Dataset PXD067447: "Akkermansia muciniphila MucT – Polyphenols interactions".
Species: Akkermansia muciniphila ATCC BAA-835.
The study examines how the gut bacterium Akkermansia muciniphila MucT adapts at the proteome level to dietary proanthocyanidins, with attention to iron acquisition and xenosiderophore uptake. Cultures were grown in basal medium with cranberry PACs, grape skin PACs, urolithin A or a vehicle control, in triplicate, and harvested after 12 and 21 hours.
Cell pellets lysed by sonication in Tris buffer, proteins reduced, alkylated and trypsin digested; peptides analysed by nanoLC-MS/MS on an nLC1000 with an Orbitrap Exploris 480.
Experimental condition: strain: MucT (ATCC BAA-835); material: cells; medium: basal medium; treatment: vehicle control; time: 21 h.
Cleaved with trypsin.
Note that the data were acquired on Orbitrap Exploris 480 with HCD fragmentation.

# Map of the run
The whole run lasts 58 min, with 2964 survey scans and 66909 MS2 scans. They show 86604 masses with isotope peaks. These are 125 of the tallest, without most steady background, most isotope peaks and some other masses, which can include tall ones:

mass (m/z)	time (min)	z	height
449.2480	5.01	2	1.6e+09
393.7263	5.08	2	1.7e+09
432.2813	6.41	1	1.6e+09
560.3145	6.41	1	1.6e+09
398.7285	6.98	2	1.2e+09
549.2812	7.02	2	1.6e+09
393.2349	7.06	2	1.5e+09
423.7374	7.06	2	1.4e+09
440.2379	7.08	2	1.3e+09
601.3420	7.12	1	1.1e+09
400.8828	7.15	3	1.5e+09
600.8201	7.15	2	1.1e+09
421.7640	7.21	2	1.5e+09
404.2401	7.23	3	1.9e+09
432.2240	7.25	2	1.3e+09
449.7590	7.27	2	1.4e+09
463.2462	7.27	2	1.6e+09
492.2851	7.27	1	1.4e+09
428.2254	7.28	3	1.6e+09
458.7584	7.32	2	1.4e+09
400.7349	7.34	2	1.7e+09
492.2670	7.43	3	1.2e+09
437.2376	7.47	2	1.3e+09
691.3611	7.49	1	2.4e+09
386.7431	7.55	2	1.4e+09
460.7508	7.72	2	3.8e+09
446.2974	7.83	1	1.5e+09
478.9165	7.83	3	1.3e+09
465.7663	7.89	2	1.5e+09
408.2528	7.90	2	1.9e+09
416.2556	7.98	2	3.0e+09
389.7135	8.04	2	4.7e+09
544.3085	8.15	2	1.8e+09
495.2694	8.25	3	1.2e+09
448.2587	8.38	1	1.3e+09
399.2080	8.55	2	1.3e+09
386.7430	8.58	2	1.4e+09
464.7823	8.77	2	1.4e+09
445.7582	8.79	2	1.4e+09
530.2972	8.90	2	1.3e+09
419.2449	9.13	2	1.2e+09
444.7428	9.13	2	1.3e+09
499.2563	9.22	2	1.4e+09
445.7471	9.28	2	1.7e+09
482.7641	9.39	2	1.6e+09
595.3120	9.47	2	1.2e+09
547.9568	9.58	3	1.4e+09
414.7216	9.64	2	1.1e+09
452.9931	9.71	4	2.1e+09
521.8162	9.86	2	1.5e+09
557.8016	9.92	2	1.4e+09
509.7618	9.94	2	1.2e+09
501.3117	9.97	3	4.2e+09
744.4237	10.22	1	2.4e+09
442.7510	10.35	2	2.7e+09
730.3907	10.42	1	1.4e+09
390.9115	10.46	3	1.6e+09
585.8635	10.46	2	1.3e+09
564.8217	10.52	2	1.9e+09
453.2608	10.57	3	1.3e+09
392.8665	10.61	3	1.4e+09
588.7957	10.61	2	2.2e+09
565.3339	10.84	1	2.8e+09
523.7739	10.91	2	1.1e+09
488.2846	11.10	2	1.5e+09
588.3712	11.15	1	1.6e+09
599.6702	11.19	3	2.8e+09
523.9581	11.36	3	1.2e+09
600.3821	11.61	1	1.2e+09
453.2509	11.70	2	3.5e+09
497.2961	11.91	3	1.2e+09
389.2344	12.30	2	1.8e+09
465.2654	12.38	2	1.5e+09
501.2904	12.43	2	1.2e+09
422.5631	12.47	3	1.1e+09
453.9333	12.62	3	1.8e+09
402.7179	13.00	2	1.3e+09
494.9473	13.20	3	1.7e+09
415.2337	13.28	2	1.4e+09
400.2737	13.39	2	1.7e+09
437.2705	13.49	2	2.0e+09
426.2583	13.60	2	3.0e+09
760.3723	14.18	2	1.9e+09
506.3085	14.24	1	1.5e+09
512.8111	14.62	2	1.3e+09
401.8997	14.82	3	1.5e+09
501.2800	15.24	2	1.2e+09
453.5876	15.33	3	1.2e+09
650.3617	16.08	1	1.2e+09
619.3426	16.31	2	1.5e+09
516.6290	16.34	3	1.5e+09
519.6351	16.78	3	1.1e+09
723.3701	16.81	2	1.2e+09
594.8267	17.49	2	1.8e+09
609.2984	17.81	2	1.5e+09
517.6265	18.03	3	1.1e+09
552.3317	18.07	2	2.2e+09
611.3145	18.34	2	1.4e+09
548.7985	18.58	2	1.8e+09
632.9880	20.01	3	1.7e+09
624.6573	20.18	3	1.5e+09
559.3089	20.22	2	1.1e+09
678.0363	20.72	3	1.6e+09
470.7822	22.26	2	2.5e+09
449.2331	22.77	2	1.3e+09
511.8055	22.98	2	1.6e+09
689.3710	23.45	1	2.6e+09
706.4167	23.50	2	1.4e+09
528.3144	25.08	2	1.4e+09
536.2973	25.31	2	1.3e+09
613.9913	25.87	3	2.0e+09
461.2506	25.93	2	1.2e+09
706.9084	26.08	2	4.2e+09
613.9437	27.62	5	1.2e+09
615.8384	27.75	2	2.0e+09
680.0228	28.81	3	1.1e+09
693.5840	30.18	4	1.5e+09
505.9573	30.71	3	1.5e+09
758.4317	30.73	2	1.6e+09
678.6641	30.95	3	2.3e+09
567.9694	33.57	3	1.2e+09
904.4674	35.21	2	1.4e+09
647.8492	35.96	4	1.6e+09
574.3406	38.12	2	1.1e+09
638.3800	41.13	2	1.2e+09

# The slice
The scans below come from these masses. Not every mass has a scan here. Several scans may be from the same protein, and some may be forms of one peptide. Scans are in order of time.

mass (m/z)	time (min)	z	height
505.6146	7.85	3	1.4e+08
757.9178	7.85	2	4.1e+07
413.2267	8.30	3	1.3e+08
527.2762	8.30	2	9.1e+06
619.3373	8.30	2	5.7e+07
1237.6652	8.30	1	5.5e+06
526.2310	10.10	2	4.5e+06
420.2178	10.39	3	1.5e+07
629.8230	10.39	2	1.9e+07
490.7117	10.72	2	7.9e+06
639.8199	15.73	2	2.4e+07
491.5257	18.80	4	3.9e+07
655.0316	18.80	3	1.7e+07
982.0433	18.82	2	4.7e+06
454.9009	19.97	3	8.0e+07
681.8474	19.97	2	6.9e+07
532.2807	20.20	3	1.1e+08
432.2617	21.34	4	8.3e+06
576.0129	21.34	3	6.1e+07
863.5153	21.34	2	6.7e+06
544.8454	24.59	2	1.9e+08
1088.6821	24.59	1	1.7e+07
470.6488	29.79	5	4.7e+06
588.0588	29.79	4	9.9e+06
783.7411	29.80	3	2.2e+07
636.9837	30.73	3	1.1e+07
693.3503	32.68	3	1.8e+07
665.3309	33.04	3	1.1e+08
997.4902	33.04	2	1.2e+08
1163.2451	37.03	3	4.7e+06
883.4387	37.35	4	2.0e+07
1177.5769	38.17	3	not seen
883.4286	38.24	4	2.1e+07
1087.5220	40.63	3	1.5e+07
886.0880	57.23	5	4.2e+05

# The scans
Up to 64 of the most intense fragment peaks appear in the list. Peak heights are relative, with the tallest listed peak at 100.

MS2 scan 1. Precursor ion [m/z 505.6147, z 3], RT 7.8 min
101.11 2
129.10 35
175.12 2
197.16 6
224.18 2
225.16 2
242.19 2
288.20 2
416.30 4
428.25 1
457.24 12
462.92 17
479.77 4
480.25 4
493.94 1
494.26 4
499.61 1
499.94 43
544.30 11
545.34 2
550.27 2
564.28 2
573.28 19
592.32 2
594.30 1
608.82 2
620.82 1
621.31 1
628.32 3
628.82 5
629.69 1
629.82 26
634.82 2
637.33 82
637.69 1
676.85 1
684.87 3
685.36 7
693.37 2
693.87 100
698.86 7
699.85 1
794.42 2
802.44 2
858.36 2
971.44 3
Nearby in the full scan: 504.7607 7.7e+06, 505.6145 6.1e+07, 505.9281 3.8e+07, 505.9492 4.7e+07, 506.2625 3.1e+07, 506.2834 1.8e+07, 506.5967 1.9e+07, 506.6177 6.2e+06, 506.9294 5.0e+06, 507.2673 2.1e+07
Top candidate: KLGEERQEELRK
Est. probability: 99%
Competing matches: nothing close
From: Translation initiation factor IF-2 (infB, B2UQQ3)
Fragment assignments:
y11²⁺	693.87
y10²⁺	637.33
p-NH3³⁺	499.94
y1-H2O	129.10
y11³⁺	462.92
y8²⁺	544.30
y11-NH3²⁺	685.36
y10-NH3²⁺	628.82
y3	416.30
y7²⁺	479.77
b11²⁺	684.87
y10-H2O²⁺	628.32
a1	101.11
b9²⁺	550.27
y6	802.44
b2-NH3	225.16
y9²⁺	608.82
b2-H2O	224.18
y4	545.34
b2	242.19
p-H2O³⁺	499.61
b4	428.25
Another precursor seems to contribute: THNVAAQTTTMGKR, charge 3, m/z 505.93; its peaks: y1 175.12, y5 592.32, b6 594.30, y6 693.37, y7 794.42

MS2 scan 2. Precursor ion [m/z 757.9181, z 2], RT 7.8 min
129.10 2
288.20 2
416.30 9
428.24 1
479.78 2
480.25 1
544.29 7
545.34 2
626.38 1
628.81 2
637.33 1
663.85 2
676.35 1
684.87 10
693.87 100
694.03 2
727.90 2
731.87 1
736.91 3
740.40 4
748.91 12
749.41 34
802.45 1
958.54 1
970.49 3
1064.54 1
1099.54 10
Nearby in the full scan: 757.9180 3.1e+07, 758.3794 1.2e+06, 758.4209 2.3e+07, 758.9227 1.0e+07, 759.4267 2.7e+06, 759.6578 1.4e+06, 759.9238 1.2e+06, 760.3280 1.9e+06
The same neutral mass as scan 1, in a different charge state and at about the same time. The peaks in common include scan 1's b11²⁺, y3, y4, y6, y7²⁺, y8²⁺, y10²⁺ and y11²⁺.
Top candidate: KLGEERQEELRK
Est. probability: 99%
Competing matches: nothing close
From: Translation initiation factor IF-2 (infB, B2UQQ3)
Fragment assignments:
y11²⁺	693.87
p-NH3²⁺	749.41
p-H2O²⁺	748.91
b11²⁺	684.87
b9	1099.54
y3	416.30
y8²⁺	544.29
b8	970.49
y1-H2O	129.10
y7²⁺	479.78
y4	545.34
y10-NH3²⁺	628.81
b11-NH3²⁺	676.35
y7	958.54
y10²⁺	637.33
b4	428.24
y6	802.45

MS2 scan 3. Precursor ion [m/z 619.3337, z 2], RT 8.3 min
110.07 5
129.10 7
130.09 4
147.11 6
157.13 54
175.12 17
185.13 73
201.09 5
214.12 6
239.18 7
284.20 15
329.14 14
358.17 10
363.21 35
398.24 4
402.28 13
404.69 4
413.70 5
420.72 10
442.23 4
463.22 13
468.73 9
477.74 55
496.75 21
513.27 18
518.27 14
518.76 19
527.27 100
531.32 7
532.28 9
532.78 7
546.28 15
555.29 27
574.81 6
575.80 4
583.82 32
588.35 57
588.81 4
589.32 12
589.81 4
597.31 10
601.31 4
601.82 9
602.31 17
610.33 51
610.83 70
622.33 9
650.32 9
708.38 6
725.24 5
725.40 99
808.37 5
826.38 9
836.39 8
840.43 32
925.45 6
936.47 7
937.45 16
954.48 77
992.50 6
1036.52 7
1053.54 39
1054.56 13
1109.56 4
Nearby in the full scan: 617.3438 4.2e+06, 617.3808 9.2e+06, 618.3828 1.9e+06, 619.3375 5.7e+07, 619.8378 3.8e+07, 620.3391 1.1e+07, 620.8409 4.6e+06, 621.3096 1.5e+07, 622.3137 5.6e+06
Top candidate: ALVNDHGERVK
Est. probability: 99%
Competing matches: nothing close
From: Translation initiation factor IF-2 (infB, B2UQQ3)
Fragment assignments:
y9²⁺	527.27
y6	725.40
y8	954.48
b2	185.13
p-NH3²⁺	610.83
y5	588.35
y8²⁺	477.74
a2	157.13
p-H2O²⁺	610.33
y9	1053.54
y6²⁺	363.21
y7	840.43
y10²⁺	583.82
b9²⁺	496.75
y9-NH3²⁺	518.76
b5	513.27
y8-NH3	937.45
b3	284.20
b10²⁺	546.28
y9-H2O²⁺	518.27
int. VND	329.14
y3	402.28
y7²⁺	420.72
y8-H2O²⁺	468.73
a6	622.33
b6	650.32
b8	836.39
y8-H2O	936.47
y9-NH3	1036.52
y1-H2O	129.10
y4	531.32
b9	992.50
y6-NH3	708.38
y1	147.11
y10-H2O²⁺	574.81
int. VN	214.12
H immonium	110.07
int. LVND	442.23
b4	398.24
y1-NH3	130.09

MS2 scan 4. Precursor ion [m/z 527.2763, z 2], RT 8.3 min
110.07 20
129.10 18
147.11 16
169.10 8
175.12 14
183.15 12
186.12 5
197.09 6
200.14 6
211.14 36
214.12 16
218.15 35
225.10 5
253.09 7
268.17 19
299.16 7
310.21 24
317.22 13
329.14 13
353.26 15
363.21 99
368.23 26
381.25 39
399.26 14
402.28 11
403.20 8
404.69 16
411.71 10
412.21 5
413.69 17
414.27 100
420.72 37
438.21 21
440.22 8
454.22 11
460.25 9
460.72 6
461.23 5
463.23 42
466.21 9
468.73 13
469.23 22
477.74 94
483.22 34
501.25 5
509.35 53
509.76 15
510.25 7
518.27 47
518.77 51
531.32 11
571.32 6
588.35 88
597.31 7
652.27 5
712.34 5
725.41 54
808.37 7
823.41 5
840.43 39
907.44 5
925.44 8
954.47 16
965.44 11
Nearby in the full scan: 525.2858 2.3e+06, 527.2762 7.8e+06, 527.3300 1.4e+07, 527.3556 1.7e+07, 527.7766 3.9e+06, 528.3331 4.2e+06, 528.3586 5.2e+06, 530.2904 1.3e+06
Against scan 3, this peptide measures about 184.11 Da lighter. The two peak together, so the shorter may have broken off the longer in the ion source. The peaks in common include that scan's y4, y5, y6, y6²⁺, y7, y7²⁺, y8 and y8²⁺. Shifted by that mass: that scan's b4 to 214.12 (b2 here), b5 to 329.14 (b3 here), b6 to 466.21 (b4 here), b8 to 652.27 (b6 here), b9 to 808.37 (b7 here).
Top candidate: VNDHGERVK
Est. probability: 99%
Competing matches: nothing close
From: Translation initiation factor IF-2 (infB, B2UQQ3)
Fragment assignments:
y6²⁺	363.21
y8²⁺	477.74
y5	588.35
y6	725.41
p-NH3²⁺	518.77
p-H2O²⁺	518.27
y7	840.43
y7²⁺	420.72
y8-NH3²⁺	469.23
a4	438.21
H immonium	110.07
y1-H2O	129.10
b2	214.12
y1	147.11
b7²⁺	404.69
y8	954.47
y8-H2O²⁺	468.73
b3	329.14
b8²⁺	454.22
y3	402.28
y4	531.32
y7-H2O²⁺	411.71
b4	466.21
b7	808.37
int. DH	253.09
y5-NH3	571.32
b2-NH3	197.09
y7-NH3	823.41
a2	186.12
b8	907.44
b6	652.27
int. DH-CO	225.10
y7-NH3²⁺	412.21

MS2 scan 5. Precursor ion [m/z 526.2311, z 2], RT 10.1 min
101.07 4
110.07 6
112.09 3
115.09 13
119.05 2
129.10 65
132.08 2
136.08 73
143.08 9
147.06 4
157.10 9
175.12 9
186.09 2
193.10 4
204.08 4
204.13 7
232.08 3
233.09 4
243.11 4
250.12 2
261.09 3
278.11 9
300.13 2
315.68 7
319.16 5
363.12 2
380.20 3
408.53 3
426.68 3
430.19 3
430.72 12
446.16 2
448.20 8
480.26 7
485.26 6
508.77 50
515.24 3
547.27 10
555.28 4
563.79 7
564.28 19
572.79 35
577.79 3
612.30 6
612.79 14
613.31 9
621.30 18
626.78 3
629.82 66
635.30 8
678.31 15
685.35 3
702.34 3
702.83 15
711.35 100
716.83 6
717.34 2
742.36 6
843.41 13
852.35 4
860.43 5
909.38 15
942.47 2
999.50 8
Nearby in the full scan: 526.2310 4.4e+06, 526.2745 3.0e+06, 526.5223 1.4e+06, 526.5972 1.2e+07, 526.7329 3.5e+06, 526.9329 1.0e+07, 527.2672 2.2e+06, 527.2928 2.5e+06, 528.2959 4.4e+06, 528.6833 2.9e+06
Top candidate: AAGC(pam)MVEDGK
Est. probability: 40%
Competing matches: nothing close
From: Translation initiation factor IF-2 (infB, B2UQQ3), if the peptide is right
Fragment assignments:
y1-H2O	129.10
y6	678.31
y8	909.38
a2	115.09
y5	547.27
b2	143.08
y4	448.20
y2	204.13
y3	319.16
y7	852.35
y7²⁺	426.68
y4-H2O	430.19

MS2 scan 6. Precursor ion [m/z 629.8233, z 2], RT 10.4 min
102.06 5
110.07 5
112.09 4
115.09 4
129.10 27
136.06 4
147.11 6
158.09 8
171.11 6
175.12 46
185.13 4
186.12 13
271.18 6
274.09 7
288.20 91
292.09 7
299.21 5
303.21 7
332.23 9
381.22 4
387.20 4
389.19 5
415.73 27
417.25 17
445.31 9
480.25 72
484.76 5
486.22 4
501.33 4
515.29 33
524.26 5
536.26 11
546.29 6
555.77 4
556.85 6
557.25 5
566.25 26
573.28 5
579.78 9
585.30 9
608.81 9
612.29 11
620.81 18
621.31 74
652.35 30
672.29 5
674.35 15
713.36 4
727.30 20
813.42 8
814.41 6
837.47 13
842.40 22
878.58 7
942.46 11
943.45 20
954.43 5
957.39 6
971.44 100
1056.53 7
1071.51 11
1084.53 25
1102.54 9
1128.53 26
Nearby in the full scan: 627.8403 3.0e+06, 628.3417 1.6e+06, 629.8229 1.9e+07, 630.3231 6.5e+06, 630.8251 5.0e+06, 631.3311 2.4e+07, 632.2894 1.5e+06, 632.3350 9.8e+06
Top candidate: LGEERQEELR
Est. probability: 99%
Competing matches: nothing close
From: Translation initiation factor IF-2 (infB, B2UQQ3)
Fragment assignments:
b8	971.44
y2	288.20
p-NH3²⁺	621.31
y7²⁺	480.25
y1	175.12
y6²⁺	415.73
y9-NH3	1128.53
b9	1084.53
b7	842.40
a8	943.45
p-H2O²⁺	620.81
y3	417.25
y5	674.35
y8-NH3²⁺	536.26
y8-NH3	1071.51
y7-NH3	942.46
b5	585.30
y6-NH3	813.42
y1-NH3	158.09
a9	1056.53
a7	814.41
b2	171.11
y2-NH3	271.18
y4	546.29
E immonium	102.06
y9²⁺	573.28
b8²⁺	486.22
b6	713.36
R-NH3 immonium	112.09

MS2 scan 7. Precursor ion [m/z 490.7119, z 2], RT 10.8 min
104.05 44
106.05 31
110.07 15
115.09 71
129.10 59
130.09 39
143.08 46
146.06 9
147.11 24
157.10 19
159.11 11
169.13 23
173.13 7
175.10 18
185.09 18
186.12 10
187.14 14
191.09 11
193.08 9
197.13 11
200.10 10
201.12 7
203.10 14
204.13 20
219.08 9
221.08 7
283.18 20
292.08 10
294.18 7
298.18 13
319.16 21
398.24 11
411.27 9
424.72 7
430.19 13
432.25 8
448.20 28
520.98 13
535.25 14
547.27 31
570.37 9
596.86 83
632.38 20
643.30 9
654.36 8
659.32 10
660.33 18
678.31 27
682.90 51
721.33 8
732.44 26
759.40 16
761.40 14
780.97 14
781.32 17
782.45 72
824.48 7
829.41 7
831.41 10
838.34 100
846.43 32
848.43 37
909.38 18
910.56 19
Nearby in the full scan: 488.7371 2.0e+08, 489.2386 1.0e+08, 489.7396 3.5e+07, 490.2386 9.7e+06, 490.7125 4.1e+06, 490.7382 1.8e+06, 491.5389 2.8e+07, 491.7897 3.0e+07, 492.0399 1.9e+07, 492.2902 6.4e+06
Top candidate: AAGCMVEDGK
Est. probability: 99%
Competing matches: nothing close
From: Translation initiation factor IF-2 (infB, B2UQQ3)
Fragment assignments:
y8	838.34
a2	115.09
y1-H2O	129.10
b2	143.08
M immonium	104.05
y1-NH3	130.09
y5	547.27
y4	448.20
y6	678.31
y1	147.11
y3	319.16
y2	204.13
y9	909.38
y7	781.32
y4-H2O	430.19
y2-H2O	186.12
int. GCM	292.08
b3	200.10

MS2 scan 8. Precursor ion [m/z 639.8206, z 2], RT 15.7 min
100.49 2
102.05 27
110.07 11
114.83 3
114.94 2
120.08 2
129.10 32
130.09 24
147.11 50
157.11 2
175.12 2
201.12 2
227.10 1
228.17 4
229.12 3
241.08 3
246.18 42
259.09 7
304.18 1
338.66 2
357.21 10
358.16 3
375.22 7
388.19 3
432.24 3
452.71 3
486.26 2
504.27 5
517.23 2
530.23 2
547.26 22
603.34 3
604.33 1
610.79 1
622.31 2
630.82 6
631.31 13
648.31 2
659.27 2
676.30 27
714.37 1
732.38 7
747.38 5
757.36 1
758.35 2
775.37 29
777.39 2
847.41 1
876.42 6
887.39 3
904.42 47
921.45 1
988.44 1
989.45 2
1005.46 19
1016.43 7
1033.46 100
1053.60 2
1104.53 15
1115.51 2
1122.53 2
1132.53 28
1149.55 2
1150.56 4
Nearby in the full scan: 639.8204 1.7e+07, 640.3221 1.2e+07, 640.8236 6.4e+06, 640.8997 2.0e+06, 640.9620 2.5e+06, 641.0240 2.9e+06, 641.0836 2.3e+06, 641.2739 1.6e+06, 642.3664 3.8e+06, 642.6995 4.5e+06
Top candidate: RFQDEVEEVK
Est. probability: 99%
Competing matches: nothing close
From: Translation initiation factor IF-2 (infB, B2UQQ3)
Fragment assignments:
b8	1033.46
y1	147.11
b7	904.42
y2	246.18
y1-H2O	129.10
b6	775.37
b9	1132.53
E immonium	102.05
b5	676.30
y1-NH3	130.09
b4	547.26
a8	1005.46
a9	1104.53
p-NH3²⁺	631.31
y3-H2O	357.21
y6	732.38
int. EE	259.09
y3	375.22
b8-NH3	1016.43
a7	876.42
p-H2O²⁺	630.82
y4	504.27
a6	747.38
y2-H2O	228.17
b7²⁺	452.71
y5	603.34
b7-NH3	887.39
b3	432.24
int. EE-H2O	241.08
b6²⁺	388.19
int. EV	229.12
int. EVE	358.16
b4-NH3	530.23
b6-NH3	758.35
a5	648.31
y9	1122.53
b8²⁺	517.23
int. EV-CO	201.12
F immonium	120.08
y4-H2O	486.26
b5²⁺	338.66
b6-H2O	757.36
y7	847.41
b2	304.18
y6-H2O	714.37

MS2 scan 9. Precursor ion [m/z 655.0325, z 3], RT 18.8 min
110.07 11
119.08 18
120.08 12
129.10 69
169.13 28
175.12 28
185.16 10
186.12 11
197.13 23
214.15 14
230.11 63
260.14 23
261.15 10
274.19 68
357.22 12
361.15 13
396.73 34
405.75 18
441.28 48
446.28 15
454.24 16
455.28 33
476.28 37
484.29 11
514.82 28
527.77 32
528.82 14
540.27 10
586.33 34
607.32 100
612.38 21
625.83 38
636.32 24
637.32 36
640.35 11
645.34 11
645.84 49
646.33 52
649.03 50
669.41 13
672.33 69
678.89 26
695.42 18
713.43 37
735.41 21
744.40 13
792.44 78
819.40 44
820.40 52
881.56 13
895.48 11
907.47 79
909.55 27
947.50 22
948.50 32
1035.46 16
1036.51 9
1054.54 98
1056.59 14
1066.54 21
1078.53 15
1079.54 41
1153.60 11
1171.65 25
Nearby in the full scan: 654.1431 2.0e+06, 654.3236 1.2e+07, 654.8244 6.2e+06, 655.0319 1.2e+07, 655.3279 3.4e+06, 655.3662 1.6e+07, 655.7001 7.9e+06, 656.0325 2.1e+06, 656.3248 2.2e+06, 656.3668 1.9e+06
Top candidate: VIRDKTPVFDGKMSTLR
Est. probability: 99%
Competing matches: nothing close
From: Translation initiation factor IF-2 (infB, B2UQQ3)
Fragment assignments:
y5	607.32
y9	1054.54
y8	907.47
y7	792.44
p-H2O³⁺	649.03
y11²⁺	625.83
y4	476.28
b6	713.43
y7²⁺	396.73
b10²⁺	586.33
b8²⁺	455.28
y9²⁺	527.77
int. PV-CO	169.13
y1	175.12
b8	909.55
b12²⁺	678.89
b10	1171.65
int. KM	260.14
int. PV	197.13
y6	735.41
b5	612.38
b6-H2O	695.42
b7²⁺	405.75
y8²⁺	454.24
b8-H2O²⁺	446.28
b9²⁺	528.82
a8	881.56
b13²⁺	744.40
F immonium	120.08
b6²⁺	357.22
y10	1153.60
y3-H2O²⁺	186.12
b4	484.29
a2	185.16
Another precursor seems to contribute: TQMKFPADDVR, charge 2, m/z 654.32; its peaks: b2 230.11, y2 274.19, b3 361.15, b5 636.32, y6 672.33, y7 819.40, y8 947.50, y9 1078.53

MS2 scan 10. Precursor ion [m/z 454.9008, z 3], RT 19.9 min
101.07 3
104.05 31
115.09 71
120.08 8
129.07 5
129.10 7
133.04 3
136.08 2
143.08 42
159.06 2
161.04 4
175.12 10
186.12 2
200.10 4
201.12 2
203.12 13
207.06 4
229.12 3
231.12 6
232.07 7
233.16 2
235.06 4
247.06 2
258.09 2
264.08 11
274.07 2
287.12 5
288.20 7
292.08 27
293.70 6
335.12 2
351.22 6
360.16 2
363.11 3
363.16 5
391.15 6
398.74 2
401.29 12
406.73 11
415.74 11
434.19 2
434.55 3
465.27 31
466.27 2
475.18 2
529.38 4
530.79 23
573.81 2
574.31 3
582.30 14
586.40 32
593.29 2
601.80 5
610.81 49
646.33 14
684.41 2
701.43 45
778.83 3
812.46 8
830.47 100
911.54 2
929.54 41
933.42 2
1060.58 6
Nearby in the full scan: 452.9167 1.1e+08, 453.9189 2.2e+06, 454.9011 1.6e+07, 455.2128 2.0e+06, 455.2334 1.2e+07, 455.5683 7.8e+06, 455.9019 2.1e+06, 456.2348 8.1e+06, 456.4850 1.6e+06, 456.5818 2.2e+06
Compared with scan 7, the neutral mass is about 382.27 Da heavier. Shared peaks include that scan's b2 and b3. Moved by the same mass: scan 7's y1 to 529.38 (y4 here), y2 to 586.40 (y5 here), y3 to 701.43 (y6 here), y4 to 830.47 (y7 here), y5 to 929.54 (y8 here).
Top candidate: AAGCMVEDGKILR
Est. probability: 99%
Competing matches: nothing close
From: Translation initiation factor IF-2 (infB, B2UQQ3)
Fragment assignments:
y7	830.47
a2	115.09
y11²⁺	610.81
y6	701.43
b2	143.08
y8	929.54
y5	586.40
M immonium	104.05
y8²⁺	465.27
int. GCM	292.08
y9²⁺	530.79
y10²⁺	582.30
y12²⁺	646.33
int. MV-CO	203.12
y3	401.29
y7²⁺	415.74
y7-H2O²⁺	406.73
y1	175.12
y7-H2O	812.46
int. AGC	232.07
y2	288.20
int. MV	231.12
y5²⁺	293.70
int. GCMV	391.15
y9	1060.58
y6²⁺	351.22
y11-H2O²⁺	601.80
int. AG	129.07
b3	200.10
int. CM	235.06
int. GC	161.04
y4	529.38
int. CM-CO	207.06
int. GC-CO	133.04
int. VE	229.12
int. AG-CO	101.07
int. VE-CO	201.12
y6-NH3	684.41
y8-H2O	911.54
int. MVE	360.16
int. GK	186.12

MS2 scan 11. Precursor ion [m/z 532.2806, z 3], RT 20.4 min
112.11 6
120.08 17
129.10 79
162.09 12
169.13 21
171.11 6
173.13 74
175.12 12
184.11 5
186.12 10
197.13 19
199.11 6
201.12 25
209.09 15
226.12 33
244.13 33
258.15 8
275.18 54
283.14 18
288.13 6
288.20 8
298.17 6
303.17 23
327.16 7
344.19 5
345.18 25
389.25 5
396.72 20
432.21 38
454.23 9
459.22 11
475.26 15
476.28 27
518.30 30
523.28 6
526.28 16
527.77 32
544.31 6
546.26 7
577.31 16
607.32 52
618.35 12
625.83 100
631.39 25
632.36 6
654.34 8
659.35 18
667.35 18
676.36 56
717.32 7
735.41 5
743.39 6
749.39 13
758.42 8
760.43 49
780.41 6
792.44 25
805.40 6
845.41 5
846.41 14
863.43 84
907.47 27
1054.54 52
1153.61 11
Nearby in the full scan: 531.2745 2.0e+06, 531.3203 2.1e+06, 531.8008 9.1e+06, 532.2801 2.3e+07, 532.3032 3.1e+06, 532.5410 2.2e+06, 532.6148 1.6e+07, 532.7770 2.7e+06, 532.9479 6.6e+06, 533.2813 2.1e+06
Against scan 9, the neutral mass is about 368.26 Da lighter. Shared peaks include that scan's y6, y7, y7²⁺, y8, y8²⁺, y9, y9²⁺ and y11²⁺. Moved by the same mass: scan 9's b5 to 244.13 (b2 here), b6 to 345.18 (b3 here).
Top candidate: DKTPVFDGKMSTLR
Est. probability: 99%
Competing matches: nothing close
From: Translation initiation factor IF-2 (infB, B2UQQ3)
Fragment assignments:
y11²⁺	625.83
y12²⁺	676.36
y5	607.32
y9	1054.54
b2	244.13
b2-H2O	226.12
y9²⁺	527.77
y8	907.47
y4	476.28
y7	792.44
b3	345.18
int. PV-CO	169.13
y7²⁺	396.72
int. PV	197.13
y12-H2O²⁺	667.35
F immonium	120.08
p-H2O³⁺	526.28
y10²⁺	577.31
y1	175.12
y3-H2O²⁺	186.12
y8²⁺	454.23
y2	288.20
b3-H2O	327.16
int. TP-CO	171.11
int. TP	199.11
int. TPV	298.17
y6	735.41
y3	389.25

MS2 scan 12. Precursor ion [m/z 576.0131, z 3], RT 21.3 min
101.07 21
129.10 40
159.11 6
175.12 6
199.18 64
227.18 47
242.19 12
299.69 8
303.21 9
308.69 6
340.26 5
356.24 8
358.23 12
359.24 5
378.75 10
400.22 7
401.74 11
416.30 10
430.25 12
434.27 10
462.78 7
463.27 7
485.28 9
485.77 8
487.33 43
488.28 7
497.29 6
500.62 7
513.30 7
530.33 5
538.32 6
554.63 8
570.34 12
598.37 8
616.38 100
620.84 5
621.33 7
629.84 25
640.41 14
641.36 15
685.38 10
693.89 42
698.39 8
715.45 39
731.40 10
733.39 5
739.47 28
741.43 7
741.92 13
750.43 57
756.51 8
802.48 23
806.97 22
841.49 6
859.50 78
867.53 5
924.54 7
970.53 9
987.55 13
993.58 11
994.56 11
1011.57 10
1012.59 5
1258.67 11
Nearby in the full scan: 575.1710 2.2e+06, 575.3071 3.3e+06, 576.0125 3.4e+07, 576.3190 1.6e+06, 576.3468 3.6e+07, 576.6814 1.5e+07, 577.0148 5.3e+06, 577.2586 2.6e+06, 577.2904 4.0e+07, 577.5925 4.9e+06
Top candidate: ILLKGDVQGSVEAIRK
Est. probability: 99%
Competing matches: nothing close
From: Translation initiation factor IF-2 (infB, B2UQQ3)
Fragment assignments:
y5	616.38
y8	859.50
a2	199.18
y14²⁺	750.43
b2	227.18
y4	487.33
y13²⁺	693.89
y1-H2O	129.10
y6	715.45
b7	739.47
y12²⁺	629.84
y7	802.48
y15²⁺	806.97
Q immonium	101.07
b6	640.41
y9	987.55
y14-NH3²⁺	741.92
int. LK	242.19
y8²⁺	430.25
p-NH3³⁺	570.34
y6²⁺	358.23
b10-H2O	993.58
y12	1258.67
b10-NH3	994.56
y7²⁺	401.74
b8²⁺	434.27
y3	416.30
y13-NH3²⁺	685.38
b10	1011.57
y9-H2O²⁺	485.28
y2	303.21
y9-NH3	970.53
y5-H2O²⁺	299.69
y5-H2O	598.37
y9-NH3²⁺	485.77
y14³⁺	500.62
b9	924.54
y12-NH3²⁺	621.33
b9²⁺	462.78
y14-H2O²⁺	741.43
int. KGDV	400.22
b10-H2O²⁺	497.29
y5²⁺	308.69
y8-H2O	841.49
y15³⁺	538.32
b8	867.53
b3	340.26
y12-H2O²⁺	620.84

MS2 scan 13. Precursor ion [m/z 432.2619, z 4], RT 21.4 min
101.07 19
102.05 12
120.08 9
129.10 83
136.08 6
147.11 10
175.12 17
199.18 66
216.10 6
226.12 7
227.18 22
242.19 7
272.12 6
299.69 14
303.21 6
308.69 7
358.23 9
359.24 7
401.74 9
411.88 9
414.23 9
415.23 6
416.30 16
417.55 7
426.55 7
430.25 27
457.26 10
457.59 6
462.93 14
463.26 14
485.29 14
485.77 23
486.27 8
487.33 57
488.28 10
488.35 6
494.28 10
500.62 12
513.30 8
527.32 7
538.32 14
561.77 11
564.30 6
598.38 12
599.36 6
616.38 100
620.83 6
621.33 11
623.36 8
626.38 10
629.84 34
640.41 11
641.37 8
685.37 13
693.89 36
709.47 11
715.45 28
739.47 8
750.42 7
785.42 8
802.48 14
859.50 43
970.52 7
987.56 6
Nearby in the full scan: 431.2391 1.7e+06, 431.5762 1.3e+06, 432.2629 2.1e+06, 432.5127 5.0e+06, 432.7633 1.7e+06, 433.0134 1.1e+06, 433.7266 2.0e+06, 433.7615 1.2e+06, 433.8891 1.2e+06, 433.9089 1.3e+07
Same neutral mass as scan 12, at another charge and at about the same time. The peaks in common include that scan's y8, y8²⁺, y9, y12²⁺, y13²⁺, y14²⁺, y14³⁺ and y15³⁺.
Top candidate: ILLKGDVQGSVEAIRK
Est. probability: 99%
Competing matches: nothing close
From: Translation initiation factor IF-2 (infB, B2UQQ3)
Fragment assignments:
y5	616.38
y1-H2O	129.10
a2	199.18
y4	487.33
y8	859.50
y13²⁺	693.89
y12²⁺	629.84
y6	715.45
y8²⁺	430.25
y9-NH3²⁺	485.77
b2	227.18
Q immonium	101.07
y3	416.30
y5-H2O²⁺	299.69
y13³⁺ isotope	463.26
y15³⁺	538.32
y13³⁺	462.93
y7	802.48
y13-NH3²⁺	685.37
y14³⁺	500.62
E immonium	102.05
y12-NH3²⁺	621.33
b6	640.41
y1	147.11
y9²⁺	494.28
int. LKGD	414.23
y7²⁺	401.74
y6²⁺	358.23
b7	739.47
y14²⁺	750.42
y9-NH3	970.52
y5²⁺	308.69
int. LK	242.19
int. GDV	272.12
y2	303.21
y12-H2O²⁺	620.83
y9	987.56

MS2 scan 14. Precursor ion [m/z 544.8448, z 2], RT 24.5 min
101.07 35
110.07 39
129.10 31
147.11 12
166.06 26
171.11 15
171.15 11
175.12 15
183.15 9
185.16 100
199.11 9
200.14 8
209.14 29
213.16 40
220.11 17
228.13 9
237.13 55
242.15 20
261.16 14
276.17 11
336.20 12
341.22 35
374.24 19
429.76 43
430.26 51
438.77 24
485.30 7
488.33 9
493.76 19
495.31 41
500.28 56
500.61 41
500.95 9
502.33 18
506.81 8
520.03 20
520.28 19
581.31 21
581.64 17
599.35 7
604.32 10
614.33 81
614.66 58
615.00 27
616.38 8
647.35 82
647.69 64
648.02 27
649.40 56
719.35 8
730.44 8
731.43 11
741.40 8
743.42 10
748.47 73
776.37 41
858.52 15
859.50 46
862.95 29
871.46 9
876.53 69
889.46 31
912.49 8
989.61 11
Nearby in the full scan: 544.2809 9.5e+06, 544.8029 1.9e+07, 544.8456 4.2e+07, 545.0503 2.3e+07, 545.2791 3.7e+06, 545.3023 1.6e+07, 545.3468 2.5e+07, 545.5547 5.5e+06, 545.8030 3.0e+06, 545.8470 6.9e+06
Top candidate: VLQVFKLNK
Est. probability: 99%
Competing matches: nothing close
From: Translation initiation factor IF-2 (infB, B2UQQ3)
Fragment assignments:
a2	185.16
y6	748.47
y7	876.53
y5	649.40
y7-NH3²⁺	430.26
y7-NH3	859.50
y8²⁺	495.31
b2	213.16
Q immonium	101.07
b3	341.22
y1-H2O	129.10
y7²⁺	438.77
y3	374.24
y4	502.33
y2	261.16
y1	147.11
y8	989.61
int. VFKL	488.33

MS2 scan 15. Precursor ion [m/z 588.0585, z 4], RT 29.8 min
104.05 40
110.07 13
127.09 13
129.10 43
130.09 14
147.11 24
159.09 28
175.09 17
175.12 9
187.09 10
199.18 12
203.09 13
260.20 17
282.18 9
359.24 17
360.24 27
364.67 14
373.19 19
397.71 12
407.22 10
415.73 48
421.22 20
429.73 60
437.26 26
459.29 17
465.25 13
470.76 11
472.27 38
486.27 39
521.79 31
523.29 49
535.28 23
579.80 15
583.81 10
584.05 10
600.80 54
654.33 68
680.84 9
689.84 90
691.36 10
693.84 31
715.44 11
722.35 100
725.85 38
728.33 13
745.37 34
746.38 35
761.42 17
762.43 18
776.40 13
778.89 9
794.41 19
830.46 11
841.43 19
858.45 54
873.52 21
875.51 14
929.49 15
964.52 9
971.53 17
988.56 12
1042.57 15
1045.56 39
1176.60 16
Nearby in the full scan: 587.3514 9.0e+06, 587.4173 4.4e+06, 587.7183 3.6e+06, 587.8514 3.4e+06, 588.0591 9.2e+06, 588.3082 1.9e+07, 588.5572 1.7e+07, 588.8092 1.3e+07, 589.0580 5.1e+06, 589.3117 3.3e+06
Top candidate: KARMEELLAMMGDGTQKAQLK
Est. probability: 99%
Competing matches: nothing close
From: Translation initiation factor IF-2 (infB, B2UQQ3)
Fragment assignments:
y13²⁺	689.84
y12²⁺	654.33
b7²⁺	429.73
b7	858.45
y10²⁺	523.29
y1-H2O	129.10
M immonium	104.05
y10	1045.56
b8²⁺	486.27
y14²⁺	746.38
b6	745.37
b9²⁺	521.79
y8²⁺	437.26
y1	147.11
y8	873.52
b7-NH3²⁺	421.22
y15-NH3²⁺	794.41
b7-NH3	841.43
b6²⁺	373.19
y4	459.29
b8	971.53
int. AM-CO	175.09
y2	260.20
y11	1176.60
y11-H2O²⁺	579.80
b9	1042.57
y1-NH3	130.09
b6-NH3²⁺	364.67
int. AM	203.09
b6-NH3	728.33
a7	830.46
y6	715.44
p-NH3⁴⁺	583.81
p-NH3⁴⁺ isotope	584.05
y13-H2O²⁺	680.84

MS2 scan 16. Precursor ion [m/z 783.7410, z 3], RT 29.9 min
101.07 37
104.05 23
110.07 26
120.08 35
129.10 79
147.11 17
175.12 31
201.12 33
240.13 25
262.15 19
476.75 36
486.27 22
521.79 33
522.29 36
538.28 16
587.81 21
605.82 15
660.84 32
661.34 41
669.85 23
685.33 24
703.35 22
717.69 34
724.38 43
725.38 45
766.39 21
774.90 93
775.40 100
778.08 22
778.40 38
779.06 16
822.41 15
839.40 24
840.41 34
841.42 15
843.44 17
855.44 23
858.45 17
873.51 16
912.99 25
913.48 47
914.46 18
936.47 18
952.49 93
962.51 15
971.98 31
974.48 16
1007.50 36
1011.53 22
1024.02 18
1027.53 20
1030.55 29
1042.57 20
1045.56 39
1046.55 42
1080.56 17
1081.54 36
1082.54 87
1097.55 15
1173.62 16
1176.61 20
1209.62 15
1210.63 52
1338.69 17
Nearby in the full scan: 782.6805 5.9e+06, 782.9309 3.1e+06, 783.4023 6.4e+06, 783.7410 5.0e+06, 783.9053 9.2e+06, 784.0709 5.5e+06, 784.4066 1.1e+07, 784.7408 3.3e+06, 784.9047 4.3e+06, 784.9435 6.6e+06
Same neutral mass as scan 15, at another charge and at about the same time. The peaks in common include that scan's b7, b8²⁺, b9, b9²⁺, y1, y8, y10 and y11.
Top candidate: KARMEELLAMMGDGTQKAQLK
Est. probability: 90%
Competing matches: nothing close
From: Translation initiation factor IF-2 (infB, B2UQQ3)
Fragment assignments:
y1-H2O	129.10
y10	1045.56
Q immonium	101.07
b9²⁺ isotope	522.29
b9²⁺	521.79
M immonium	104.05
b8²⁺	486.27
y11	1176.61
b9	1042.57
y1	147.11
b7	858.45
y8	873.51
b10	1173.62
b7-NH3	841.42

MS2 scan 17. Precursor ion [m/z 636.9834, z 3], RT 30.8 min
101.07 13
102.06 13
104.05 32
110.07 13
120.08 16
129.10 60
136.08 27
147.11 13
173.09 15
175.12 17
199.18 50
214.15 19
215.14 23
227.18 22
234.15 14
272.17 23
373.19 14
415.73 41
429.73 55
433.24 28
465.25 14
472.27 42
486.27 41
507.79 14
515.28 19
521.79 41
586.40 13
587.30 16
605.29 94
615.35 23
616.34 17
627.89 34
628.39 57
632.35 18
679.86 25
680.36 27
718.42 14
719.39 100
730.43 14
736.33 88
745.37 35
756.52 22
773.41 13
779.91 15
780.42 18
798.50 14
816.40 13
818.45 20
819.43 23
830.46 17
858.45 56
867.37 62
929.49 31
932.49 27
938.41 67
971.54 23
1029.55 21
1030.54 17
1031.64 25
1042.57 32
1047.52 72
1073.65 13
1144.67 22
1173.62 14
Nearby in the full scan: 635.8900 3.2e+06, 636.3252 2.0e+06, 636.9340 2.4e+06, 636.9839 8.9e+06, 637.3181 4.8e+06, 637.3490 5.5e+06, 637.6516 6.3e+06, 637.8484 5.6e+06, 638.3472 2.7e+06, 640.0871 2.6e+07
Compared with scan 16, the neutral mass is about 440.27 Da lighter. The peaks in common include scan 16's b7, b8²⁺, b9, b9²⁺ and y1. Moved by the same mass: scan 16's y8 to 433.24 (y4 here), y10 to 605.29 (y6 here), y11 to 736.33 (y7 here).
Top candidate: KARMEELLAMMGDGTQK
Est. probability: 99%
Competing matches: nothing close
From: Translation initiation factor IF-2 (infB, B2UQQ3)
Fragment assignments:
y6	605.29
y7	736.33
y9	938.41
y8	867.37
y1-H2O	129.10
b7	858.45
b7²⁺	429.73
b8²⁺	486.27
b9²⁺	521.79
b6	745.37
M immonium	104.05
b9	1042.57
y4	433.24
b8	971.54
b10²⁺	587.30
b6²⁺	373.19
E immonium	102.06
Q immonium	101.07
y1	147.11

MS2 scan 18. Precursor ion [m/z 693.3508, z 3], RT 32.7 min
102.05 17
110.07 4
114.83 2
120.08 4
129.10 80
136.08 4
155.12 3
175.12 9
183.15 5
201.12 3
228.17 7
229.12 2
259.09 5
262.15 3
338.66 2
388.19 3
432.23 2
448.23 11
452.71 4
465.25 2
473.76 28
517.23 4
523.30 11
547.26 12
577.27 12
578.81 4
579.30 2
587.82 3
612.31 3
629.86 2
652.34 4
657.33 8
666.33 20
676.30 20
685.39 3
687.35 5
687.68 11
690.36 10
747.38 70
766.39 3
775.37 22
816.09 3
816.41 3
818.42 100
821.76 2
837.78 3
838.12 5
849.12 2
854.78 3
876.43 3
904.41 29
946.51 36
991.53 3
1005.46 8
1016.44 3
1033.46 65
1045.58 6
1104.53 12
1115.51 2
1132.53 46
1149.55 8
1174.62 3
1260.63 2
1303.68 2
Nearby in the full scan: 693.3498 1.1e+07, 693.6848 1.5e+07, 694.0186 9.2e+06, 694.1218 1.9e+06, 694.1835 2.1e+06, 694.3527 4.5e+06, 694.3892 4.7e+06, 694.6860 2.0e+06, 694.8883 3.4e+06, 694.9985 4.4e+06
Compared with scan 8, the neutral mass is about 799.40 Da heavier. Shared peaks include that scan's b5²⁺, b6, b6²⁺, b7, b7²⁺, b8, b8²⁺ and b9. Moved by the same mass: that scan's y1 to 946.51 (y9 here), y2 to 1045.58 (y10 here), y3 to 1174.62 (y11 here), y4 to 1303.68 (y12 here).
Top candidate: RFQDEVEEVKAGLECGIR
Est. probability: 99%
Competing matches: nothing close
From: Translation initiation factor IF-2 (infB, B2UQQ3)
Fragment assignments:
y8	818.42
y7	747.38
b8	1033.46
b9	1132.53
y9	946.51
b7	904.41
y9²⁺	473.76
b6	775.37
b11²⁺	666.33
b5	676.30
E immonium	102.05
y5	577.27
a9	1104.53
b4	547.26
y4	448.23
p-NH3³⁺	687.68
y10²⁺	523.30
y6	690.36
y1	175.12
b11-H2O²⁺	657.33
a8	1005.46
int. VK	228.17
y10	1045.58
int. EE	259.09
p-H2O³⁺	687.35
F immonium	120.08
y12²⁺	652.34
y11-H2O²⁺	578.81
b7²⁺	452.71
b8²⁺	517.23
b6²⁺	388.19
y11	1174.62
y11²⁺	587.82
y14²⁺	766.39
int. EV-CO	201.12
y9-NH3²⁺	465.25
int. EV	229.12
b3	432.23
y12	1303.68
b10	1260.63
y11-NH3²⁺	579.30
b5²⁺	338.66

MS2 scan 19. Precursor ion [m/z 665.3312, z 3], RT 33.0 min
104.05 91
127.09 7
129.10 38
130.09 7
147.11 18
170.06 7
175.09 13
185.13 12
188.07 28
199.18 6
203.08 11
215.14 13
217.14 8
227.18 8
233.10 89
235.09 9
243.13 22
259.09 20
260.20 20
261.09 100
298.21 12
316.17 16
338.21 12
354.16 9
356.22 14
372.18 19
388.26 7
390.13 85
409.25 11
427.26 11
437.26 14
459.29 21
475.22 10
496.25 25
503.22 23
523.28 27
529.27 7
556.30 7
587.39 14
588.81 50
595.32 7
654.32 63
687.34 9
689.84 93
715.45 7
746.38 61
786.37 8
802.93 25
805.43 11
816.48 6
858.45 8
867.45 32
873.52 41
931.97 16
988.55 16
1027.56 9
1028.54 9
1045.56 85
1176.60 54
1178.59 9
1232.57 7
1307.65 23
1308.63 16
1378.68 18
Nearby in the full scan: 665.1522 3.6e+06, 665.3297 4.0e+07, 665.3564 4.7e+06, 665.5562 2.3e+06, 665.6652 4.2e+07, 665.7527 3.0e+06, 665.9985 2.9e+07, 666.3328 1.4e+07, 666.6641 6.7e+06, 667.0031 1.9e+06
Compared with scan 16, the neutral mass is about 355.23 Da lighter. Shared peaks include that scan's y1, y8, y10 and y11. Shifted by that mass: that scan's b7 to 503.22 (b4 here), b9 to 687.34 (b6 here).
Top candidate: MEELLAMMGDGTQKAQLK
Est. probability: 99%
Competing matches: nothing close
From: Translation initiation factor IF-2 (infB, B2UQQ3)
Fragment assignments:
b2	261.09
y13²⁺	689.84
M immonium	104.05
a2	233.10
y10	1045.56
b3	390.13
y12²⁺	654.32
y14²⁺	746.38
y11	1176.60
y11²⁺	588.81
y8	873.52
y1-H2O	129.10
y16²⁺	867.45
y10²⁺	523.28
y15²⁺	802.93
b4	503.22
y12	1307.65
int. EL	243.13
y4	459.29
int. EE	259.09
y2	260.20
int. EEL	372.18
y1	147.11
y13	1378.68
y17²⁺	931.97
int. LAM	316.17
y9	988.55
y5	587.39
int. ELL	356.22
y8²⁺	437.26
int. EL-CO	215.14
int. AM-CO	175.09
int. LLA	298.21
int. ELL-H2O	338.21
int. LA	185.13
int. AM	203.08
int. ELLA	427.26
a4	475.22
int. EEL-H2O	354.16
y10-H2O	1027.56
y10-NH3	1028.54
b6	687.34
y16-H2O²⁺	858.45
int. LL	227.18
y1-NH3	130.09
y3	388.26
y6	715.45
int. LL-CO	199.18

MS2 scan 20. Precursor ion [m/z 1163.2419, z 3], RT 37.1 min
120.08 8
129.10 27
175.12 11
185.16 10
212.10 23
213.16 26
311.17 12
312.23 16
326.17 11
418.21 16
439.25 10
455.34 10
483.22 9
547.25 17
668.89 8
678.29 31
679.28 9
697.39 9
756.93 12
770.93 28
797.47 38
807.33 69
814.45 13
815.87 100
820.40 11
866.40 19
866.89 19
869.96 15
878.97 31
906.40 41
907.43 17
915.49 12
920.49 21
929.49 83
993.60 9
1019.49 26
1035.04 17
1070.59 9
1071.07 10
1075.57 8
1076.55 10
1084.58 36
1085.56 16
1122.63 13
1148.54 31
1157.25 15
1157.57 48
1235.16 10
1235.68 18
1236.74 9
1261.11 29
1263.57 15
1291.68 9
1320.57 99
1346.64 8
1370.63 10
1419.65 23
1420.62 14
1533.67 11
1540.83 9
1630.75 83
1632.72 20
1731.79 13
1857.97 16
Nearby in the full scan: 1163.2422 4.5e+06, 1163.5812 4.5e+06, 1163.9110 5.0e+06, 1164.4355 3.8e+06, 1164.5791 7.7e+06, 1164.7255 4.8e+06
Top candidate: VKKVGPGMPVEITGFSETPNVGDELVEMENER
Est. probability: 99%
Competing matches: nothing close
From: Translation initiation factor IF-2 (infB, B2UQQ3)
Fragment assignments:
y14²⁺	815.87
y11	1320.57
b18²⁺	929.49
y14	1630.75
y6	807.33
p-NH3³⁺	1157.57
y7	906.40
b8	797.47
b21²⁺	1084.58
b17²⁺	878.97
y9	1148.54
y5	678.29
b15²⁺	770.93
y8	1019.49
int. LV	213.16
int. PN	212.10
y12	1419.65
b18-H2O²⁺	920.49
y15²⁺	866.40
y4	547.25
b20²⁺	1035.04
b18	1857.97
y3	418.21
y10	1263.57
b17-H2O²⁺	869.96
p-H2O³⁺	1157.25
b16²⁺	814.45
y15	1731.79
b11	1122.63
int. PNV	311.17
y1	175.12
int. PVE	326.17
y13	1533.67
b4	455.34
int. LV-CO	185.16
b9-NH3²⁺	439.25
b10	993.60
b14²⁺	697.39
b15	1540.83
b25²⁺	1291.68
int. PNVGD	483.22
b13²⁺	668.89
F immonium	120.08
b21-H2O²⁺	1075.57

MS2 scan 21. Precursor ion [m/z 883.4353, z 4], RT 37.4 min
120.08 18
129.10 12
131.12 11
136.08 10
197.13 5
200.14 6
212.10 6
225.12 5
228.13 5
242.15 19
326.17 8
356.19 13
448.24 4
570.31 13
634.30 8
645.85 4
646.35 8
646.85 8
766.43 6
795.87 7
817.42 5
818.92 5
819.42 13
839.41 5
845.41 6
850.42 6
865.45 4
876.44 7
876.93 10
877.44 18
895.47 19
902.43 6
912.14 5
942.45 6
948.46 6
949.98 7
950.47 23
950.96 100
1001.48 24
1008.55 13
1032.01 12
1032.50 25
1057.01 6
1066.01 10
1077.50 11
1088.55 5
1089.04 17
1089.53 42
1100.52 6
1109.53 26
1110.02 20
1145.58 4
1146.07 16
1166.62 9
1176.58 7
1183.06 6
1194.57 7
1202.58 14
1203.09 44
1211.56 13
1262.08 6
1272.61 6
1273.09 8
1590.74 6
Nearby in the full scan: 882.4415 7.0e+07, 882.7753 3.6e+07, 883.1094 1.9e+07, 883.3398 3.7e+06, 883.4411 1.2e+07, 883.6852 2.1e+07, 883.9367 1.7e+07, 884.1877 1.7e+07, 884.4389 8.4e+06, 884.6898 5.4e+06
Top candidate: KVGPGMPVEITGFSETPNVGDELVEMENERAAK
Est. probability: 99%
Competing matches: nothing close
From: Translation initiation factor IF-2 (infB, B2UQQ3)
Fragment assignments:
y17²⁺	950.96
y20²⁺	1109.53
y18²⁺	1001.48
b9	895.47
F immonium	120.08
y22²⁺	1211.56
b6	570.31
b10	1008.55
y1-H2O	129.10
y9	1077.50
y19²⁺	1066.01
b12	1166.62
int. PVE	326.17
y17³⁺	634.30
y10	1176.58
y14²⁺	795.87
y11-NH3	1272.61
y17-NH3²⁺	942.45
y2-H2O	200.14
y16²⁺	902.43
y15²⁺	845.41
y8	948.46
y21²⁺	1183.06
int. PN	212.10
y20-H2O²⁺	1100.52
y23²⁺	1262.08
b8	766.43
b21²⁺	1057.01
y14	1590.74
int. PV	197.13
y7	817.42
b9²⁺	448.24

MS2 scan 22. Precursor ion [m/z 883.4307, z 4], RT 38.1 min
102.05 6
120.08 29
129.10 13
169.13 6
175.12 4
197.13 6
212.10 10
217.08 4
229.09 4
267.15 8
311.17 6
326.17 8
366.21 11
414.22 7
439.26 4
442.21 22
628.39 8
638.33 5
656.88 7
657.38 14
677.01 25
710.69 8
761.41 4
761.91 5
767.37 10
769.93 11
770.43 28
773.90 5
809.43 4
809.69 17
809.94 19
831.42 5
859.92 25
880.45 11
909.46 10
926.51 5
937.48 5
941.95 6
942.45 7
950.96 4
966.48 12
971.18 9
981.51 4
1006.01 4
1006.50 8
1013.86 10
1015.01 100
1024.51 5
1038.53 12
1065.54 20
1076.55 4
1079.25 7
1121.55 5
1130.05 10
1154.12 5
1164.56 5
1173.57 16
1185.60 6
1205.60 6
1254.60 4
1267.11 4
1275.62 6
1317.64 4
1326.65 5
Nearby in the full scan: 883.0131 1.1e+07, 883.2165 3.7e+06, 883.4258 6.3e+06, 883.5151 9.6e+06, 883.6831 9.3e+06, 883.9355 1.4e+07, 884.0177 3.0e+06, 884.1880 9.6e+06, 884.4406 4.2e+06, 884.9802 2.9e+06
Top candidate: VGPGMPVEITGFSETPNVGDELVEMENERAAKK
Est. probability: 99%
Competing matches: nothing close
From: Translation initiation factor IF-2 (infB, B2UQQ3)
Fragment assignments:
y18²⁺	1015.01
F immonium	120.08
y15²⁺	859.92
y18³⁺	677.01
b5	442.21
y19²⁺	1065.54
y21²⁺	1173.57
a2	129.10
y17²⁺	966.48
b11	1038.53
b9	880.45
y16²⁺	909.46
b8	767.37
int. PN	212.10
y20²⁺	1130.05
y18-NH3²⁺	1006.50
int. PVE	326.17
y19³⁺	710.69
a5	414.22
b4	311.17
int. PV-CO	169.13
y10	1205.60
y23²⁺	1275.62
E immonium	102.05
b12	1185.60
int. PV	197.13
y14²⁺	831.42
b7	638.33
y21-H2O²⁺	1164.56
y13²⁺	773.90
int. SE	217.08
y18-H2O²⁺	1006.01
b10	981.51
int. PVEI	439.26
y9	1076.55

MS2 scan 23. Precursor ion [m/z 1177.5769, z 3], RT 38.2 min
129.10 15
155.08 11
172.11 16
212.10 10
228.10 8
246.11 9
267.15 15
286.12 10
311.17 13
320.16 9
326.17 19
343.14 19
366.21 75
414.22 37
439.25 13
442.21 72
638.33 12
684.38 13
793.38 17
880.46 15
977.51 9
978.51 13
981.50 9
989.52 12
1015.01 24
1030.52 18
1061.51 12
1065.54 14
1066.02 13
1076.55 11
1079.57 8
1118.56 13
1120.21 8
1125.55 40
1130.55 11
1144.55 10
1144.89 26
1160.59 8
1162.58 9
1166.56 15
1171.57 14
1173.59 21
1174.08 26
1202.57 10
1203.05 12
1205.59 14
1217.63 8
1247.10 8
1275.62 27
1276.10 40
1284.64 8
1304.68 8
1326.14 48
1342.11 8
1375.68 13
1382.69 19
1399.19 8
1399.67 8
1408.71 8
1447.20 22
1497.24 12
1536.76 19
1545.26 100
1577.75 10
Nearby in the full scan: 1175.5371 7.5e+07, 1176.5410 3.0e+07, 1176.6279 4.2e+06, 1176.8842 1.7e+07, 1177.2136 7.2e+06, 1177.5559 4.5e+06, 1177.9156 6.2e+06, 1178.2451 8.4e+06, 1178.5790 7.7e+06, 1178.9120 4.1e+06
Same neutral mass as scan 22, at another charge and at about the same time. Recurring here: scan 22's b7, b9, b10, y9, y10, y18²⁺, y19²⁺ and y23²⁺.
Top candidate: VGPGMPVEITGFSETPNVGDELVEMENERAAKK
Est. probability: 90%
Competing matches: nothing close
From: Translation initiation factor IF-2 (infB, B2UQQ3)
Fragment assignments:
y28²⁺	1545.26
b5	442.21
y24²⁺	1326.14
y31³⁺	1125.55
a5	414.22
y23²⁺	1275.62
y32³⁺ isotope	1144.89
y18²⁺	1015.01
y26²⁺	1447.20
y25²⁺	1382.69
int. GPGM	343.14
int. PVE	326.17
y28-NH3²⁺	1536.76
a2	129.10
b9	880.46
p-H2O³⁺	1171.57
y19²⁺	1065.54
y10	1205.59
b4	311.17
int. PVEI	439.25
b7	638.33
y9	1076.55
int. GPG	212.10
int. PGM	286.12
y32³⁺	1144.55
b10	981.50
y11	1304.68
y22²⁺	1247.10
Another precursor seems to contribute: MFTGLVETTGTVEGFTPINGGAR, charge 2, m/z 1178.08; its peaks: y7 684.38, y10 989.52, y11 1118.56, y12 1217.63

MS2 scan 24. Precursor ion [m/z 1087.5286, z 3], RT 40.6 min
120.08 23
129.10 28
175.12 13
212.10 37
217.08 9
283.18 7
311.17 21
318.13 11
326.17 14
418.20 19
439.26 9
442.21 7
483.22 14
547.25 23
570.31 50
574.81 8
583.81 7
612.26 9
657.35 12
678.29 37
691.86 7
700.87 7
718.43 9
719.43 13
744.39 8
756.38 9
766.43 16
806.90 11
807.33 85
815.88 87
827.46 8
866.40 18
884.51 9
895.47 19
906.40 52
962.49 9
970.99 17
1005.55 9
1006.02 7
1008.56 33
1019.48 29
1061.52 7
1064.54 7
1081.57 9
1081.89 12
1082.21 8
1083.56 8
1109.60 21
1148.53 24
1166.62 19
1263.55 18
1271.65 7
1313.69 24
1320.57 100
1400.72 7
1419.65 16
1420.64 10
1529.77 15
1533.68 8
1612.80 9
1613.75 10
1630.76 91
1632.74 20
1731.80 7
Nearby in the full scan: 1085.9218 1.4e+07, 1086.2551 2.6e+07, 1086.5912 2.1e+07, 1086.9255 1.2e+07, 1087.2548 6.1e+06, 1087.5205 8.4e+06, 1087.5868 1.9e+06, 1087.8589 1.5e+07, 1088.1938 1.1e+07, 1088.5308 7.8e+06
Against scan 20, this peptide measures about 227.14 Da lighter. The peaks in common include that scan's y9, y10, y11, y12, y13, y14²⁺, y15 and y15²⁺. Moved by the same mass, divided by the ion's charge: that scan's b11 to 895.47 (b9 here), b14²⁺ to 583.81 (b12²⁺ here), b15 to 1313.69 (b13 here), b15²⁺ to 657.35 (b13²⁺ here), b16²⁺ to 700.87 (b14²⁺ here).
Top candidate: KVGPGMPVEITGFSETPNVGDELVEMENER
Est. probability: 90%
Competing matches: nothing close
From: Translation initiation factor IF-2 (infB, B2UQQ3)
Fragment assignments:
y11	1320.57
y14²⁺	815.88
y6	807.33
y7	906.40
b6	570.31
y5	678.29
int. PN	212.10
b10	1008.56
y8	1019.48
y9	1148.53
b13	1313.69
y4	547.25
F immonium	120.08
int. PNV	311.17
b11	1109.60
y3	418.20
b12	1166.62
b9	895.47
y15²⁺	866.40
y10	1263.55
b19²⁺	970.99
y12	1419.65
b8	766.43
b15	1529.77
int. PNVGD	483.22
int. PVE	326.17
y1	175.12
b13²⁺	657.35
int. SET	318.13
b16-H2O²⁺	806.90
b19-NH3²⁺	962.49
int. SE	217.08
int. PVEI	439.26
int. PNVGDE	612.26
b15-H2O²⁺	756.38
b16-H2O	1612.80
y13	1533.68
b12-H2O²⁺	574.81
b14	1400.72
b12²⁺	583.81
b14²⁺	700.87
y15	1731.80
b14-H2O²⁺	691.86

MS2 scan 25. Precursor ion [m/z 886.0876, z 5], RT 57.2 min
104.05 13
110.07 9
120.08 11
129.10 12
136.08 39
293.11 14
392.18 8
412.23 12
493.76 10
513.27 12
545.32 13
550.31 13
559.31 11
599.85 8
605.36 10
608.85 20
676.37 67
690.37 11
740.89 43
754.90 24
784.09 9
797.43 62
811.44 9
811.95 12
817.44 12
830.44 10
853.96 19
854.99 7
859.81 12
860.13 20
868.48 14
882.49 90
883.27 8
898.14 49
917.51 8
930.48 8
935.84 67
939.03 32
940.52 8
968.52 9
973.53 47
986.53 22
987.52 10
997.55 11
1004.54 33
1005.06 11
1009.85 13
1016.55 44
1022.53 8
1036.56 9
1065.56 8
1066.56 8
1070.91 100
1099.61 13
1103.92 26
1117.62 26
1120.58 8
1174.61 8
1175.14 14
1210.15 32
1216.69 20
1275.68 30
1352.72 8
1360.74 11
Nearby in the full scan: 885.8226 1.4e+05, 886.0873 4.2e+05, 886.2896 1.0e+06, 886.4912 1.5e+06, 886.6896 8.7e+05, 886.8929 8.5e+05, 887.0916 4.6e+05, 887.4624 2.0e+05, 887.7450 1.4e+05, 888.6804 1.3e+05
Top candidate: EGVQVKLYSIVYELIDQVRDAMLGLLEPETRETIIGHAK
Est. probability: 90%
Competing matches: nothing close
From: Translation initiation factor IF-2 (infB, B2UQQ3)
Fragment assignments:
y28³⁺	1070.91
y16²⁺	882.49
y12²⁺	676.37
y25³⁺	935.84
y14²⁺	797.43
y24³⁺	898.14
y26³⁺	973.53
y27³⁺	1016.55
y13²⁺	740.89
Y immonium	136.08
b9	1004.54
y17²⁺	939.03
b21²⁺	1210.15
b22²⁺	1275.68
b10	1117.62
y29³⁺	1103.92
b13²⁺	754.90
b9-H2O	986.53
b11²⁺	608.85
b11	1216.69
y15²⁺	853.96
int. YE	293.11
y8	868.48
b10-H2O²⁺	550.31
M immonium	104.05
b10-H2O	1099.61
y1-H2O	129.10
b5	513.27
y23³⁺	859.81
b14²⁺ isotope	811.95
y4	412.23
b12²⁺	690.37
b10²⁺	559.31
b24²⁺	1360.74
b9-NH3	987.52
b9-H2O²⁺	493.76
b14²⁺	811.44
y21³⁺	784.09
H immonium	110.07
b8	917.51
b20²⁺	1174.61
int. VYE	392.18
b11-H2O²⁺	599.85

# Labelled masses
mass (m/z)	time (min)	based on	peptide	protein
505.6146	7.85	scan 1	KLGEERQEELRK	infB
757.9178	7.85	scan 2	KLGEERQEELRK	infB
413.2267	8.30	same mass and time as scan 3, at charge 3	ALVNDHGERVK	infB
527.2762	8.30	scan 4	VNDHGERVK	infB
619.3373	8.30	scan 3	ALVNDHGERVK	infB
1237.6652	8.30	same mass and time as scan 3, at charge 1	ALVNDHGERVK	infB
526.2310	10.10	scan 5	AAGC(pam)MVEDGK (only a guess)	infB, if the peptide is right
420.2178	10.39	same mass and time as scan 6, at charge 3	LGEERQEELR	infB
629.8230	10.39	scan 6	LGEERQEELR	infB
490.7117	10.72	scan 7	AAGCMVEDGK	infB
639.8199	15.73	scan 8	RFQDEVEEVK	infB
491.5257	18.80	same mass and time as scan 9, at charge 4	VIRDKTPVFDGKMSTLR	infB
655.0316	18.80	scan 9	VIRDKTPVFDGKMSTLR	infB
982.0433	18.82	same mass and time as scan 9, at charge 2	VIRDKTPVFDGKMSTLR	infB
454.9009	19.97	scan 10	AAGCMVEDGKILR	infB
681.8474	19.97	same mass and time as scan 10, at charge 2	AAGCMVEDGKILR	infB
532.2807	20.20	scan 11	DKTPVFDGKMSTLR	infB
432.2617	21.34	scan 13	ILLKGDVQGSVEAIRK	infB
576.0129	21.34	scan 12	ILLKGDVQGSVEAIRK	infB
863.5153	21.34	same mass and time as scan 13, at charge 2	ILLKGDVQGSVEAIRK	infB
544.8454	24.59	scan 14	VLQVFKLNK	infB
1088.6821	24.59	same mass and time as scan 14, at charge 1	VLQVFKLNK	infB
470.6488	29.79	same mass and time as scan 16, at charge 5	KARMEELLAMMGDGTQKAQLK	infB
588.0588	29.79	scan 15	KARMEELLAMMGDGTQKAQLK	infB
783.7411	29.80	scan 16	KARMEELLAMMGDGTQKAQLK	infB
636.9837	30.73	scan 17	KARMEELLAMMGDGTQK	infB
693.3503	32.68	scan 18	RFQDEVEEVKAGLECGIR	infB
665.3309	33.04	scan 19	MEELLAMMGDGTQKAQLK	infB
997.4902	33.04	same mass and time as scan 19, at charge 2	MEELLAMMGDGTQKAQLK	infB
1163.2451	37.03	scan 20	VKKVGPGMPVEITGFSETPNVGDELVEMENER	infB
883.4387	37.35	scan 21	KVGPGMPVEITGFSETPNVGDELVEMENERAAK	infB
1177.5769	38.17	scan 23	VGPGMPVEITGFSETPNVGDELVEMENERAAKK	infB
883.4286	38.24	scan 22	VGPGMPVEITGFSETPNVGDELVEMENERAAKK	infB
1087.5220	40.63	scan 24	KVGPGMPVEITGFSETPNVGDELVEMENER	infB
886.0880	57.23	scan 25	EGVQVKLYSIVYELIDQVRDAMLGLLEPETRETIIGHAK	infB

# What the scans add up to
- Scans 1, 2, 3, 4, 6, 7, 8, 9, 10, 11, 12, 13, 14, 15, 16, 17, 18, 19, 20, 21, 22, 23, 24 and 25: 20 peptides of Translation initiation factor IF-2 (infB, B2UQQ3). These scans cover residues 402-457, 465-501, 556-603, 606-618 and 624-658 of its 683 residues. Scan 5 may belong here too.